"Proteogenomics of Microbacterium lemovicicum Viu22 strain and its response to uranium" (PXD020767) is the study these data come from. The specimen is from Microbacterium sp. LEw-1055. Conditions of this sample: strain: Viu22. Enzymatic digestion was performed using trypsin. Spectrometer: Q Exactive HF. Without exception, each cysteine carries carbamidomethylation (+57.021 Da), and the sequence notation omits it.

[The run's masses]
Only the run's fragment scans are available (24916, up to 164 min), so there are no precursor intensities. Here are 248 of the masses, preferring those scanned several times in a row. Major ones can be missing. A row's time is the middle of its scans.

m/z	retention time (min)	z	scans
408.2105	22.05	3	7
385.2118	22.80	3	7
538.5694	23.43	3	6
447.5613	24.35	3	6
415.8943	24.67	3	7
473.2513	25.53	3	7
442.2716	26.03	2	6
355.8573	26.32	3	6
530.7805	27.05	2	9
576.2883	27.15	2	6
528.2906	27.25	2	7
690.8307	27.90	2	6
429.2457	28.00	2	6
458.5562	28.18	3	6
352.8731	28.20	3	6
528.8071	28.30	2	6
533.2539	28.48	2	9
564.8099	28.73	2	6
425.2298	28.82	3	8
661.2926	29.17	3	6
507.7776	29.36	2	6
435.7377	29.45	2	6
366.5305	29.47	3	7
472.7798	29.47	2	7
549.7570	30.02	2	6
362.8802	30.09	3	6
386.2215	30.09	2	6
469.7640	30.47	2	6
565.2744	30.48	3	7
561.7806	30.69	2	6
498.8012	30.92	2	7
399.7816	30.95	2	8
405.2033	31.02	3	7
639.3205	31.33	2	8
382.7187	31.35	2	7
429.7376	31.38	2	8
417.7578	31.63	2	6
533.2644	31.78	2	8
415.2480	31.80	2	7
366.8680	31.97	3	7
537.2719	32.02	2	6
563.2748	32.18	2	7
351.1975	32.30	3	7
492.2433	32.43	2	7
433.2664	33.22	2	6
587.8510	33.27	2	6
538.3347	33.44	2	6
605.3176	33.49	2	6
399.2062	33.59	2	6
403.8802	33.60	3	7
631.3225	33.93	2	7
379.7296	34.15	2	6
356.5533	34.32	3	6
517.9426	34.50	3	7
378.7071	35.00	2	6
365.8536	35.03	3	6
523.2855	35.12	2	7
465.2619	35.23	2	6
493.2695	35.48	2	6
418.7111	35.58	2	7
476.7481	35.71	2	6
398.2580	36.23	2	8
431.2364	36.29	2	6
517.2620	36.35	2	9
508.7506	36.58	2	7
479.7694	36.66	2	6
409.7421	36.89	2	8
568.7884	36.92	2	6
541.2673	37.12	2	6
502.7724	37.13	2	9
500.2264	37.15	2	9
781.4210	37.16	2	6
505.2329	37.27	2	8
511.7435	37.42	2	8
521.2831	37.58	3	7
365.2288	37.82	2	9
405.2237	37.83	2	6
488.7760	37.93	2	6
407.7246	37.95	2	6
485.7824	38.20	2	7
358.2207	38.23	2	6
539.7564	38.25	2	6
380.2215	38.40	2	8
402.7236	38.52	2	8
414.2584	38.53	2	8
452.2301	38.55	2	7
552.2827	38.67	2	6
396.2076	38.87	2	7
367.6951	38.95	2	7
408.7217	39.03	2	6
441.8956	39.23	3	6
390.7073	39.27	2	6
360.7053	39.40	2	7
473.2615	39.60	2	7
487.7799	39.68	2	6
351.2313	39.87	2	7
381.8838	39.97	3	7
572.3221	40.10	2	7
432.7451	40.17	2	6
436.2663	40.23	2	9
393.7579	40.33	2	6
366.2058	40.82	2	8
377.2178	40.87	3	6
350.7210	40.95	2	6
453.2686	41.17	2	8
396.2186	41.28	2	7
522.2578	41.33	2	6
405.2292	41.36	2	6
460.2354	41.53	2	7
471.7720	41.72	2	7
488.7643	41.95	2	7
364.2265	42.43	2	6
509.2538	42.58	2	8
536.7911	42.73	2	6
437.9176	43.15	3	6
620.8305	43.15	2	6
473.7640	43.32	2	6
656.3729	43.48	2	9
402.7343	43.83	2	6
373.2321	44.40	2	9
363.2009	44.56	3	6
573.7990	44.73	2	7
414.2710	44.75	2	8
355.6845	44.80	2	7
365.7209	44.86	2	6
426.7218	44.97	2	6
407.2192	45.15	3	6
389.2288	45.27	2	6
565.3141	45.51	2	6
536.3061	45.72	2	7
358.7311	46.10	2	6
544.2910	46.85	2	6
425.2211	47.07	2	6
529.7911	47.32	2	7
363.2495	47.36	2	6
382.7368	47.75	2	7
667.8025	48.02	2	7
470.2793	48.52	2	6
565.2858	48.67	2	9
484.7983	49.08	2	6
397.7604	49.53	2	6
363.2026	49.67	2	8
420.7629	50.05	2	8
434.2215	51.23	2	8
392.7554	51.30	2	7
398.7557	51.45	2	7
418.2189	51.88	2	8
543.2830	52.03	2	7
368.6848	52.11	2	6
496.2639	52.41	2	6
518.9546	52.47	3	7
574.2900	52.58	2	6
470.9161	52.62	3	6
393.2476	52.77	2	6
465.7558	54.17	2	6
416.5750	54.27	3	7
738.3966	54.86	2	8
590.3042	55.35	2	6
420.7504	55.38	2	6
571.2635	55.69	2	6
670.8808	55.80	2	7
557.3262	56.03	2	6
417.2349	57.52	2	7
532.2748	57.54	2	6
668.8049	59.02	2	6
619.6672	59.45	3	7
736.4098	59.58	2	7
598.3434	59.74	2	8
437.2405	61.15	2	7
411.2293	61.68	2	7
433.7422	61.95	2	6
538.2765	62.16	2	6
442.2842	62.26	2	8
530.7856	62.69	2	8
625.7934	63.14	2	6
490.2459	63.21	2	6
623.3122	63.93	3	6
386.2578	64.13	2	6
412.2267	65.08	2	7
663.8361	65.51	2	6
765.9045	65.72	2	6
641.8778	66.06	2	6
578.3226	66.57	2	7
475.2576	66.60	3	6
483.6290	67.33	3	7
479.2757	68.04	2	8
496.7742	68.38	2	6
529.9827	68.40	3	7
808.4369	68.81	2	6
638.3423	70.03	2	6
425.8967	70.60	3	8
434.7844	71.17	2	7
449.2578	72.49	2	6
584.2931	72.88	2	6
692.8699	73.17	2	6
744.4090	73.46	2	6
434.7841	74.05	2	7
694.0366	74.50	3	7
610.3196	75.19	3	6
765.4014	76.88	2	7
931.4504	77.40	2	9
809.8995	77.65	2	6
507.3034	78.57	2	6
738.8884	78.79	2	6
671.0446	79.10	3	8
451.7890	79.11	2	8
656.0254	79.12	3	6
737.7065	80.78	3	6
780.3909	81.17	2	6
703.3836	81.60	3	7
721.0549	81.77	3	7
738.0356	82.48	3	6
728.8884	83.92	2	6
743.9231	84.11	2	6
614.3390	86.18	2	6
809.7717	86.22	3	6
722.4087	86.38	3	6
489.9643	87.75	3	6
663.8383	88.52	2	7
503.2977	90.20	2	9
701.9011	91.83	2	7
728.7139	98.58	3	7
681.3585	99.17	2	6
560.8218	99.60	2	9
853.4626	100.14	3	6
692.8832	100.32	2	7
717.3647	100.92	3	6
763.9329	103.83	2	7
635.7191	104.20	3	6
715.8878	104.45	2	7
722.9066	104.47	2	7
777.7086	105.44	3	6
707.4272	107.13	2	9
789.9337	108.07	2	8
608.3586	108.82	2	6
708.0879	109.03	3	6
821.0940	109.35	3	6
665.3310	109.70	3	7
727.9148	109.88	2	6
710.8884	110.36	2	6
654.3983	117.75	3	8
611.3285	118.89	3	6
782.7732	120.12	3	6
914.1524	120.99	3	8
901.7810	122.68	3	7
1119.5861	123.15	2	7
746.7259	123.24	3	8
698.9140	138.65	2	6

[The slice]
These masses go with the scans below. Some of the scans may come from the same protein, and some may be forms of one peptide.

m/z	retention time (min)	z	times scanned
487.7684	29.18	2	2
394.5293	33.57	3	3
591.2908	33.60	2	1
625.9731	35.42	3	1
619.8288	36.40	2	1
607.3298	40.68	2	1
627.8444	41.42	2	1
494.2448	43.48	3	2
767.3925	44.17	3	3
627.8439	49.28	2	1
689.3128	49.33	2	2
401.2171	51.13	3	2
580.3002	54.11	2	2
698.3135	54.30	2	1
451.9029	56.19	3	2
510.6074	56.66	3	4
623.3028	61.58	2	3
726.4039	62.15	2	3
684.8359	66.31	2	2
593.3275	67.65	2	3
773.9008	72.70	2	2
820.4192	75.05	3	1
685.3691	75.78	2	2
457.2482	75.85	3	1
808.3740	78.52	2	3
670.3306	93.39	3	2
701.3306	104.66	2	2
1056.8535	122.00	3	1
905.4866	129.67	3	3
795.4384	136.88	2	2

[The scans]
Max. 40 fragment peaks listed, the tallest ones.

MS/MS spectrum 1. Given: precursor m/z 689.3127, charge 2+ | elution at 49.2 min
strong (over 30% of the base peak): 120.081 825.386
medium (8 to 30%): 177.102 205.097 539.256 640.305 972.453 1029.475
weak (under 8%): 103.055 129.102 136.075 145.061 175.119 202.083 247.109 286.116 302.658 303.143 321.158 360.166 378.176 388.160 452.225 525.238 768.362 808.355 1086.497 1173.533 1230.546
Interpretation: FGSGGFGQTSGGYR
Probability correct: 99%
Alternatives: none in contention
Ions assigned: F immonium 120.081, Y immonium 136.075, internal-GS 145.061, y(1) 175.119, a(2) 177.102, internal-GSG 202.083, b(2) 205.097, y(2)-NH3 321.158, y(3)-NH3 378.176, b(5)-H2O 388.160, y(4) 452.225, y(5) 539.256, y(6) 640.305, y(7) 768.362, y(8)-NH3 808.355, y(8) 825.386, y(9) 972.453, y(10) 1029.475, y(11) 1086.497, y(12) 1173.533, y(13) 1230.546

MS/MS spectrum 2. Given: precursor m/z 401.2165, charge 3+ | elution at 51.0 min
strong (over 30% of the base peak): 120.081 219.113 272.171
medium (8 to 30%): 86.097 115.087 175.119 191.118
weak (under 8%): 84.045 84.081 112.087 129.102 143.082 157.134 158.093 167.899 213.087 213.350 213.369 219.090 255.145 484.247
Interpretation: DPLIAHAPDPR
Probability correct: 90%
Alternatives: none in contention
From: Polyphosphate kinase 2 (ppk2, A0ACD4BBJ1, Microbacterium maritypicum)
Ions assigned: L/I immonium 86.097, R-NH3 immonium 112.087, y(1)-NH3 158.093, y(1) 175.119, b(2) 213.087, y(2)-NH3 255.145, y(2) 272.171, y(4) 484.247

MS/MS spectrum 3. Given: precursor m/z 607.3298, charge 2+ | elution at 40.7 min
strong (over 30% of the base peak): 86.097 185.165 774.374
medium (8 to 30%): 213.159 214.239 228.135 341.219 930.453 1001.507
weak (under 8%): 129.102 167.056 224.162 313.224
Interpretation: LVAGVPSGTAGER
Probability correct: 90%
Alternatives: none in contention
Ions assigned: L/I immonium 86.097, a(2) 185.165, b(2) 213.159, internal-VAG 228.135, a(4) 313.224, b(4) 341.219, y(8) 774.374, y(10) 930.453, y(11) 1001.507

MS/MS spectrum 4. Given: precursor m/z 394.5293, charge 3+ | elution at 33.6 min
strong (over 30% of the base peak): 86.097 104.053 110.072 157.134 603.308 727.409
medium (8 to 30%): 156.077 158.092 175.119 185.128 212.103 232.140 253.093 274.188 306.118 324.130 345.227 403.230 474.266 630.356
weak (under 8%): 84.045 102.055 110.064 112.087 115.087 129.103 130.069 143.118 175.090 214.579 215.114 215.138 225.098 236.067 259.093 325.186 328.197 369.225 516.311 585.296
Interpretation: MADHPNIEVR
Probability correct: 99%
Alternatives: none in contention
Ions assigned: E-H2O immonium 84.045, L/I immonium 86.097, E immonium 102.055, M immonium 104.053, H immonium 110.072, R-NH3 immonium 112.087, y(1)-NH3 158.092, a(2) 175.090, y(1) 175.119, internal-PN 212.103, internal-DH-CO 225.098, internal-DH 253.093, y(2) 274.188, internal-ADH 324.130, internal-PNI 325.186, y(3) 403.230, y(4) 516.311, y(5) 630.356, y(6) 727.409

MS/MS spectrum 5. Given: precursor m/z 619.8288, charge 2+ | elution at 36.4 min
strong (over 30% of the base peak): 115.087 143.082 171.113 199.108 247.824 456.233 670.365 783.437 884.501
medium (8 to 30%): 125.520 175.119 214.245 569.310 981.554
Interpretation: AADPTLTIGSHR
Probability correct: 99%
Alternatives: none in contention
Ions assigned: a(2) 115.087, b(2) 143.082, internal-IG 171.113, y(1) 175.119, internal-PT 199.108, y(4) 456.233, y(5) 569.310, y(6) 670.365, b(8) 783.437, y(8) 884.501, y(9) 981.554

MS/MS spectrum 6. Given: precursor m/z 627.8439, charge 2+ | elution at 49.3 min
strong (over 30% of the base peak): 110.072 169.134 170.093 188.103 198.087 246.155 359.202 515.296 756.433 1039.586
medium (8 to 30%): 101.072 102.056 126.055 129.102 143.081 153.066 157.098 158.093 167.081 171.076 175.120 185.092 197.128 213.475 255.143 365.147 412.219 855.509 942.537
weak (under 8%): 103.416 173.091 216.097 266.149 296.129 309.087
Interpretation: QSPSVQLGVSPR
Probability correct: 99%
Alternatives: none in contention
Ions assigned: a(1) 101.072, internal-GV-CO 129.102, internal-GV 157.098, y(1)-NH3 158.093, internal-SP-H2O 167.081, y(1) 175.120, internal-SP 185.092, a(2) 188.103, b(2)-H2O 198.087, b(2) 216.097, y(2)-NH3 255.143, b(3)-NH3 296.129, y(3) 359.202, internal-PSVQ 412.219, y(5) 515.296, y(7) 756.433, y(8) 855.509, y(9) 942.537, y(10) 1039.586

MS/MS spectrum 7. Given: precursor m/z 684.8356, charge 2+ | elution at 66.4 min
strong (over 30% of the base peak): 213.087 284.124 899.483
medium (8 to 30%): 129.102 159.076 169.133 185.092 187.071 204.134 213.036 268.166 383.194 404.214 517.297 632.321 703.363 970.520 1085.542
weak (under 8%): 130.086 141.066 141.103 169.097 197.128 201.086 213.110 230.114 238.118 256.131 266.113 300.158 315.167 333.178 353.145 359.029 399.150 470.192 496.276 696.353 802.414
Interpretation: DAPDAPVADLAEGK
Probability correct: 99%
Alternatives: none in contention
Ions assigned: y(1)-H2O 129.102, y(1)-NH3 130.086, internal-AP-CO 141.103, a(2) 159.076, internal-AP 169.097, internal-PV-CO 169.133, internal-PD-CO 185.092, b(2) 187.071, internal-PV 197.128, internal-AE 201.086, y(2) 204.134, internal-PD 213.087, a(3) 256.131, b(3)-H2O 266.113, internal-APV 268.166, b(3) 284.124, y(3)-H2O 315.167, y(3) 333.178, internal-DAPV 383.194, b(4) 399.150, y(4) 404.214, b(5) 470.192, internal-PVADL 496.276, y(5) 517.297, y(6) 632.321, y(7) 703.363, y(9) 899.483, y(10) 970.520, y(11) 1085.542

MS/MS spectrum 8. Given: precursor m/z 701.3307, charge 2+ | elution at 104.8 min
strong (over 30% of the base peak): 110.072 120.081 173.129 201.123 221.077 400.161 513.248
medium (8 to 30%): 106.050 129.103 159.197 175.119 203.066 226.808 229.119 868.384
Interpretation: DFHLPEELSLDS
Probability correct: 90%
Alternatives: none in contention
Ions assigned: y(1) 106.050, H immonium 110.072, F immonium 120.081, internal-LS-CO 173.129, internal-LS 201.123, y(2)-H2O 203.066, y(2) 221.077, internal-LD 229.119, b(3) 400.161, b(4) 513.248, b(7) 868.384

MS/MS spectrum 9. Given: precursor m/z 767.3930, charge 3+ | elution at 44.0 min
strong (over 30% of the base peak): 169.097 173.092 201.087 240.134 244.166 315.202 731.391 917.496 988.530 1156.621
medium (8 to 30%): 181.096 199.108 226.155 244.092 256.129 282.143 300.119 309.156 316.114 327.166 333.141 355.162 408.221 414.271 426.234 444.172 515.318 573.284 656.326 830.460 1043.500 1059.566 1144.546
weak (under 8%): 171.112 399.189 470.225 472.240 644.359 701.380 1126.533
Interpretation: AEDQKPTTTATPAASVSETVAPK
Probability correct: 99%
Alternatives: none in contention
Ions assigned: internal-PA 169.097, internal-VA 171.112, a(2) 173.092, internal-PT-H2O 181.096, internal-PT 199.108, b(2) 201.087, y(2)-H2O 226.155, internal-PAA 240.134, internal-DQ 244.092, y(2) 244.166, y(3) 315.202, b(3) 316.114, internal-PAAS 327.166, y(4) 414.271, internal-PAASV 426.234, b(4) 444.172, internal-PTTTA 472.240, y(5) 515.318, internal-PTTTAT 573.284, y(6) 644.359, y(7) 731.391, y(8) 830.460, y(9) 917.496, y(10) 988.530, b(10) 1043.500, y(11) 1059.566, b(11)-H2O 1126.533, b(11) 1144.546, y(12) 1156.621

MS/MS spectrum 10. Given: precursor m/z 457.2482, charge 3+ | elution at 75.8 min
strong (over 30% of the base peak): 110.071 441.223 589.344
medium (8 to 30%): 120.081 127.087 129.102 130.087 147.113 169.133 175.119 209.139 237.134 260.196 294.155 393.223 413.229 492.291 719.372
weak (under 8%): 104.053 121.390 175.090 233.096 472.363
Interpretation: HVGFPIAMEGALK
Probability correct: 99%
Alternatives: none in contention
Ions assigned: M immonium 104.053, H immonium 110.071, F immonium 120.081, y(1)-H2O 129.102, y(1)-NH3 130.087, y(1) 147.113, a(2) 209.139, b(2) 237.134, y(2) 260.196, b(3) 294.155, a(4) 413.229, b(4) 441.223, y(7) 719.372

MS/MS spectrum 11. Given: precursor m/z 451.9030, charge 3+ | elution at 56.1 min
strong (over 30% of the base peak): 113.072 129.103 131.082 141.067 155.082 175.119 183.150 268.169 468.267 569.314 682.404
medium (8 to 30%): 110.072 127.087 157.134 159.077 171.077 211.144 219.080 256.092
Interpretation: GTDMGPLITGVHR
Probability correct: 90%
Alternatives: none in contention
Ions assigned: H immonium 110.072, internal-GP-CO 127.087, a(2) 131.082, b(2)-H2O 141.067, internal-GP 155.082, b(2) 159.077, y(1) 175.119, internal-PL-CO 183.150, internal-PL 211.144, b(3)-H2O 256.092, y(4) 468.267, y(5) 569.314, y(6) 682.404

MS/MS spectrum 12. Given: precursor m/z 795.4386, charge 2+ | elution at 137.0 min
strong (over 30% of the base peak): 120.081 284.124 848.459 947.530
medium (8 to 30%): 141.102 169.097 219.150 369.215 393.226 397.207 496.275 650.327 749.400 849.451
Interpretation: FVPADLVVVAADAFR
Probability correct: 90%
Alternatives: none in contention
Ions assigned: F immonium 120.081, internal-PA-CO 141.102, internal-PA 169.097, a(2) 219.150, internal-PAD 284.124, y(3) 393.226, internal-PADL 397.207, internal-PADLV 496.275, y(6) 650.327, y(7) 749.400, y(8) 848.459, y(9) 947.530

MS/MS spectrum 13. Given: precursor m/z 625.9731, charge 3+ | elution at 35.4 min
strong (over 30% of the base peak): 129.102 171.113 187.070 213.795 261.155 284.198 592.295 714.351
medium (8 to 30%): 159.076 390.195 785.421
Interpretation: QRVDASGVGEADVTTEGGK
Probability correct: 60%
Alternatives: none of these - 40%
Ions assigned: y(1)-H2O 129.102, internal-AS 159.076, internal-DA 187.070, y(3) 261.155, y(4) 390.195, y(6) 592.295, b(7) 714.351

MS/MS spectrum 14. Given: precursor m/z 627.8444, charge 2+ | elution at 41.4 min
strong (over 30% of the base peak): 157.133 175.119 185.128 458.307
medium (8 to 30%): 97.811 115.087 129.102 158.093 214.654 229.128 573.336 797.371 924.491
Interpretation: LAEPDRDVLAR
Probability correct: 90%
Alternatives: none in contention
Ions assigned: a(2) 157.133, y(1)-NH3 158.093, y(1) 175.119, b(2) 185.128, y(2)-NH3 229.128, y(4) 458.307, y(5) 573.336, b(7) 797.371, y(8)-NH3 924.491

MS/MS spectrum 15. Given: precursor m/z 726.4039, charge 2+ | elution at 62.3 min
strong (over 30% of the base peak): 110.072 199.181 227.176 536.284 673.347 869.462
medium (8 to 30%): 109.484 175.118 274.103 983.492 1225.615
Interpretation: LILENPVHPYTR
Probability correct: 99%
Alternatives: none in contention
Ions assigned: H immonium 110.072, y(1) 175.118, a(2) 199.181, b(2) 227.176, y(4) 536.284, y(5) 673.347, y(7) 869.462, y(8) 983.492, y(10) 1225.615

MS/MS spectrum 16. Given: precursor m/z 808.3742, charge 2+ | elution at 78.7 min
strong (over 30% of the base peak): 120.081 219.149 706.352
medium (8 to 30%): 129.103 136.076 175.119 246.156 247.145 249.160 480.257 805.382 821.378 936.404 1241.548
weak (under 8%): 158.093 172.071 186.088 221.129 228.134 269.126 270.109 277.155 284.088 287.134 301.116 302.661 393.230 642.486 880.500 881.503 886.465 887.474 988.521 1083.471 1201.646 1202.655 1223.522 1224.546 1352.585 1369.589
Interpretation: FVQGTFDDPESFAR
Probability correct: 99%
Alternatives: none in contention
Ions assigned: F immonium 120.081, y(1)-NH3 158.093, y(1) 175.119, internal-QG 186.088, a(2) 219.149, internal-VQ 228.134, y(2) 246.156, b(2) 247.145, internal-QGT-H2O 269.126, internal-QGT 287.134, y(4) 480.257, y(6) 706.352, y(7) 821.378, y(8) 936.404, y(9) 1083.471, b(11) 1223.522, y(11) 1241.548, b(12)-H2O 1352.585, y(12) 1369.589

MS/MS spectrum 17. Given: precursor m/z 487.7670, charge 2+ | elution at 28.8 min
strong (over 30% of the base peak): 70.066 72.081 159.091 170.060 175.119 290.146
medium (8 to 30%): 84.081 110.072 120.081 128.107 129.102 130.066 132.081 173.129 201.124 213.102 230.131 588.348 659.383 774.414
Interpretation: VTDAVSGVAR
Probability correct: 90%
Alternatives: none in contention
From: Cytidylate kinase (cmk, A0A2T7WWG5, Microbacterium testaceum)
Ions assigned: V immonium 72.081, a(2) 173.129, y(1) 175.119, b(2) 201.124, y(6) 588.348, y(7) 659.383, y(8) 774.414

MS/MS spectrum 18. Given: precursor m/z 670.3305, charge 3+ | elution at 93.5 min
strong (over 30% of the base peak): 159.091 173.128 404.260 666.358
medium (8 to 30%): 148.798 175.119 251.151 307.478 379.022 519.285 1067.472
Interpretation: SLWEHLDADYIFDKTR
Probability correct: 90%
Alternatives: none in contention
Ions assigned: W immonium 159.091, a(2) 173.128, y(1) 175.119, internal-HL 251.151, y(3) 404.260, y(4) 519.285, y(5) 666.358, b(9) 1067.472

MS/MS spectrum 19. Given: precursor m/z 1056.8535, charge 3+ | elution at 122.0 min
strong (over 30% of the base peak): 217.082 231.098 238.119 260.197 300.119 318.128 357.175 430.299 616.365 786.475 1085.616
Interpretation: SETEYPAAAETSTEPASLTFADLGLGEAVLK
Probability correct: 60%
Alternatives: none of these - 40%
Ions assigned: b(2) 217.082, internal-ET 231.098, y(2) 260.197, b(3)-H2O 300.119, b(3) 318.128, internal-ADLG 357.175, y(4) 430.299, y(6) 616.365, y(8) 786.475, y(11) 1085.616

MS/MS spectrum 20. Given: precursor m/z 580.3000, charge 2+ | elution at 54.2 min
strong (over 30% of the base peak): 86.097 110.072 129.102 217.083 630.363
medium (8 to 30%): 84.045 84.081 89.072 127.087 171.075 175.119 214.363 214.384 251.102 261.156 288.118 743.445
Interpretation: TDAELPTGLSR
Probability correct: 99%
Alternatives: none in contention
Ions assigned: E-H2O immonium 84.045, L/I immonium 86.097, y(1) 175.119, b(2) 217.083, b(3) 288.118, y(6) 630.363, y(7) 743.445

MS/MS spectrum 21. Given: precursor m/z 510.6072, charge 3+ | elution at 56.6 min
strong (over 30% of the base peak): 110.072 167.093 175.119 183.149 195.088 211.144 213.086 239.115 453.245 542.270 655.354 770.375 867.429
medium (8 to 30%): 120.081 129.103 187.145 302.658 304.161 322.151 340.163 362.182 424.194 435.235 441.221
Interpretation: THTLPLPDLTHER
Probability correct: 99%
Alternatives: none in contention
Ions assigned: H immonium 110.072, y(1) 175.119, internal-LP-CO 183.149, internal-LP 211.144, internal-PD 213.086, b(2) 239.115, y(2) 304.161, b(3)-H2O 322.151, b(3) 340.163, y(3)-NH3 424.194, b(4)-H2O 435.235, y(3) 441.221, b(4) 453.245, y(4) 542.270, y(5) 655.354, y(6) 770.375, y(7) 867.429

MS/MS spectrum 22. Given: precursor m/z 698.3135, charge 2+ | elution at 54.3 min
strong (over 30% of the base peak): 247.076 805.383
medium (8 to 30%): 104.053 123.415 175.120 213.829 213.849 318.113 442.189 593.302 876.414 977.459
Interpretation: MDATTAPDAEFAR
Probability correct: 99%
Alternatives: none in contention
Ions assigned: M immonium 104.053, y(1) 175.120, b(2) 247.076, b(3) 318.113, y(5) 593.302, y(7) 805.383, y(8) 876.414, y(9) 977.459

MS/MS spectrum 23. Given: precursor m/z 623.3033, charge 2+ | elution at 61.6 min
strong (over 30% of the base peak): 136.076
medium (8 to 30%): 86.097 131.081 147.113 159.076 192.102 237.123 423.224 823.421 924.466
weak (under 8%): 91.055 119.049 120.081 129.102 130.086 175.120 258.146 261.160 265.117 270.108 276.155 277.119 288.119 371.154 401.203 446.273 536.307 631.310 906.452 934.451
Interpretation: SAYTGTELFEK
Probability correct: 99%
Alternatives: none in contention
Ions assigned: L/I immonium 86.097, F immonium 120.081, y(1)-H2O 129.102, y(1)-NH3 130.086, a(2) 131.081, Y immonium 136.076, y(1) 147.113, b(2) 159.076, internal-YT-CO 237.123, y(2)-H2O 258.146, internal-LF 261.160, internal-YT 265.117, internal-GTE-H2O 270.108, y(2) 276.155, internal-FE 277.119, internal-GTE 288.119, internal-GTEL 401.203, y(3) 423.224, y(4) 536.307, y(7) 823.421, y(8)-H2O 906.452, y(8) 924.466

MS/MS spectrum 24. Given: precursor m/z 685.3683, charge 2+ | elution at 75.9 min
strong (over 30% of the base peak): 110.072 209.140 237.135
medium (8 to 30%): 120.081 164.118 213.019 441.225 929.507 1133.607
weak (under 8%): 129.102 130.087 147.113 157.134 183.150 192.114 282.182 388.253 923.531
The same neutral mass as scan 10, in a different charge state and at about the same time. The peaks in common include scan 10's b(2), b(4) and y(1).
Interpretation: HVGFPIAMEGALK
Probability correct: 90%
Alternatives: none in contention
Ions assigned: H immonium 110.072, F immonium 120.081, y(1)-H2O 129.102, y(1)-NH3 130.087, y(1) 147.113, a(2) 209.140, b(2) 237.135, internal-PIA 282.182, y(4) 388.253, b(4) 441.225, y(9) 929.507, y(11) 1133.607

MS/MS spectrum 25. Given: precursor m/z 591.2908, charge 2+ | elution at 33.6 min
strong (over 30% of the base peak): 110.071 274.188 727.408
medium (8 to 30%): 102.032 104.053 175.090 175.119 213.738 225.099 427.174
The same neutral mass as scan 4, at another charge and at about the same time. The peaks in common include that scan's y(1), y(2) and y(6).
Interpretation: MADHPNIEVR
Probability correct: 90%
Alternatives: none in contention
Ions assigned: M immonium 104.053, H immonium 110.071, a(2) 175.090, y(1) 175.119, y(2) 274.188, y(6) 727.408

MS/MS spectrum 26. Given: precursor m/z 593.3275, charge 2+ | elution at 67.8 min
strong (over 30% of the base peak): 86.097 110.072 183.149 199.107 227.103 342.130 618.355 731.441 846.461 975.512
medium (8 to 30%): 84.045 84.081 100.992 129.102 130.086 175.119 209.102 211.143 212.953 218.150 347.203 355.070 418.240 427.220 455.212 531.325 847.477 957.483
Interpretation: LPEDLSLATAR
Probability correct: 99%
Alternatives: none in contention
Ions assigned: E-H2O immonium 84.045, L/I immonium 86.097, y(1) 175.119, a(2) 183.149, internal-PE-CO 199.107, b(2) 211.143, internal-PE 227.103, internal-PED 342.130, y(3) 347.203, y(4) 418.240, a(4) 427.220, b(4) 455.212, y(5) 531.325, y(6) 618.355, y(7) 731.441, y(8) 846.461, y(9) 975.512

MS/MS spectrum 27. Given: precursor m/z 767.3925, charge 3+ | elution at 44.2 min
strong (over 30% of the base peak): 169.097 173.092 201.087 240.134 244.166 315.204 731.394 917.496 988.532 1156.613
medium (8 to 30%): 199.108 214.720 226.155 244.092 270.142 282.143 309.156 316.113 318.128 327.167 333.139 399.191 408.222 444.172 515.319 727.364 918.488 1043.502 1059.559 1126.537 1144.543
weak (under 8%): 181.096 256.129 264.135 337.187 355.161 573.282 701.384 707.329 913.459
Same precursor as scan 9 and at about the same time. The peaks in common include that scan's y(2), y(3), y(5), y(7), y(9), y(10), y(11) and y(12).
Interpretation: AEDQKPTTTATPAASVSETVAPK
Probability correct: 99%
Alternatives: none in contention
Ions assigned: internal-PA 169.097, a(2) 173.092, internal-PT-H2O 181.096, internal-PT 199.108, b(2) 201.087, y(2)-H2O 226.155, internal-PAA 240.134, internal-DQ 244.092, y(2) 244.166, internal-ATP 270.142, y(3) 315.204, b(3) 316.113, internal-SET 318.128, internal-PAAS 327.167, b(4) 444.172, y(5) 515.319, y(7) 731.394, y(9) 917.496, y(10) 988.532, b(10) 1043.502, y(11) 1059.559, b(11)-H2O 1126.537, b(11) 1144.543, y(12) 1156.613

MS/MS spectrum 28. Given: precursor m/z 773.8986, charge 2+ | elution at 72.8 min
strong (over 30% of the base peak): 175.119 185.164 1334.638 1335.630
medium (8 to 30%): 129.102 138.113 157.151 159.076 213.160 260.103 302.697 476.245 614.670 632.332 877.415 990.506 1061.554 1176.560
Interpretation: LVSADALNMGVTAER
Probability correct: 99%
Alternatives: none in contention
Ions assigned: internal-SA 159.076, y(1) 175.119, a(2) 185.164, b(2) 213.160, y(4) 476.245, y(6) 632.332, y(8) 877.415, y(9) 990.506, y(10) 1061.554, y(11) 1176.560, y(13) 1334.638, y(13)+i 1335.630

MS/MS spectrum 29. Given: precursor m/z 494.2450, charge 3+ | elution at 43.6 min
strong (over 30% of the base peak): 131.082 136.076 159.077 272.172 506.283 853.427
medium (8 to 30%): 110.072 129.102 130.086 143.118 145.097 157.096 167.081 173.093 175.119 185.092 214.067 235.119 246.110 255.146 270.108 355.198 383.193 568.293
Interpretation: no peptide assigned

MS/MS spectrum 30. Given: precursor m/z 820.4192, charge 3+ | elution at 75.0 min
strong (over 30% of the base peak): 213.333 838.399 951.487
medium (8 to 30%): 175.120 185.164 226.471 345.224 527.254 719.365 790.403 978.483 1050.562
Interpretation: RPTGDPVDIVITTDSTATTGDVAR via the M+1 peak
Probability correct: 90%
Alternatives: none in contention
Ions assigned: y(1) 175.120, y(3) 345.224, b(5) 527.254, y(7) 719.365, y(8) 790.403, b(8) 838.399, b(9) 951.487, y(10) 978.483, b(10) 1050.562

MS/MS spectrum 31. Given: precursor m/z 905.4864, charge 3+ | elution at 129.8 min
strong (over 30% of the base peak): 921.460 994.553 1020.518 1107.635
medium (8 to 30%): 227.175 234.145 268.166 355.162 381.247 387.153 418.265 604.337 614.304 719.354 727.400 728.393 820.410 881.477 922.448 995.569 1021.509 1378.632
Interpretation: none found

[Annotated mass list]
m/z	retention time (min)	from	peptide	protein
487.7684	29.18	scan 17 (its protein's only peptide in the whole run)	VTDAVSGVAR	cmk (rests on one peptide)
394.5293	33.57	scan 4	MADHPNIEVR	-
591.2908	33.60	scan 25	MADHPNIEVR	-
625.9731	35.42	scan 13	QRVDASGVGEADVTTEGGK (uncertain)	-
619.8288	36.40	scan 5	AADPTLTIGSHR	-
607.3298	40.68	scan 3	LVAGVPSGTAGER	-
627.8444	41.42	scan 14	LAEPDRDVLAR	-
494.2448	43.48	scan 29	not assigned	-
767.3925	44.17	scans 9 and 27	AEDQKPTTTATPAASVSETVAPK	-
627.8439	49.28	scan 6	QSPSVQLGVSPR	-
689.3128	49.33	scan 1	FGSGGFGQTSGGYR	-
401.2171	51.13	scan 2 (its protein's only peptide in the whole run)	DPLIAHAPDPR	ppk2 (rests on one peptide)
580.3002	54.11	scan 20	TDAELPTGLSR	-
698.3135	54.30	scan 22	MDATTAPDAEFAR	-
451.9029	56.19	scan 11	GTDMGPLITGVHR	-
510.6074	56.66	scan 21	THTLPLPDLTHER	-
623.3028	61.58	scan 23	SAYTGTELFEK	-
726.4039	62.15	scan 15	LILENPVHPYTR	-
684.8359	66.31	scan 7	DAPDAPVADLAEGK	-
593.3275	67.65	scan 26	LPEDLSLATAR	-
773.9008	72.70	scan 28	LVSADALNMGVTAER	-
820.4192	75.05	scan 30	RPTGDPVDIVITTDSTATTGDVAR via the M+1 peak	-
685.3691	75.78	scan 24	HVGFPIAMEGALK	-
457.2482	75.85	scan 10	HVGFPIAMEGALK	-
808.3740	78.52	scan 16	FVQGTFDDPESFAR	-
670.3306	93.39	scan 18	SLWEHLDADYIFDKTR	-
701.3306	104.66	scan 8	DFHLPEELSLDS	-
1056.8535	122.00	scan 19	SETEYPAAAETSTEPASLTFADLGLGEAVLK (uncertain)	-
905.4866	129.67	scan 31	not assigned	-
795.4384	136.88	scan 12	FVPADLVVVAADAFR	-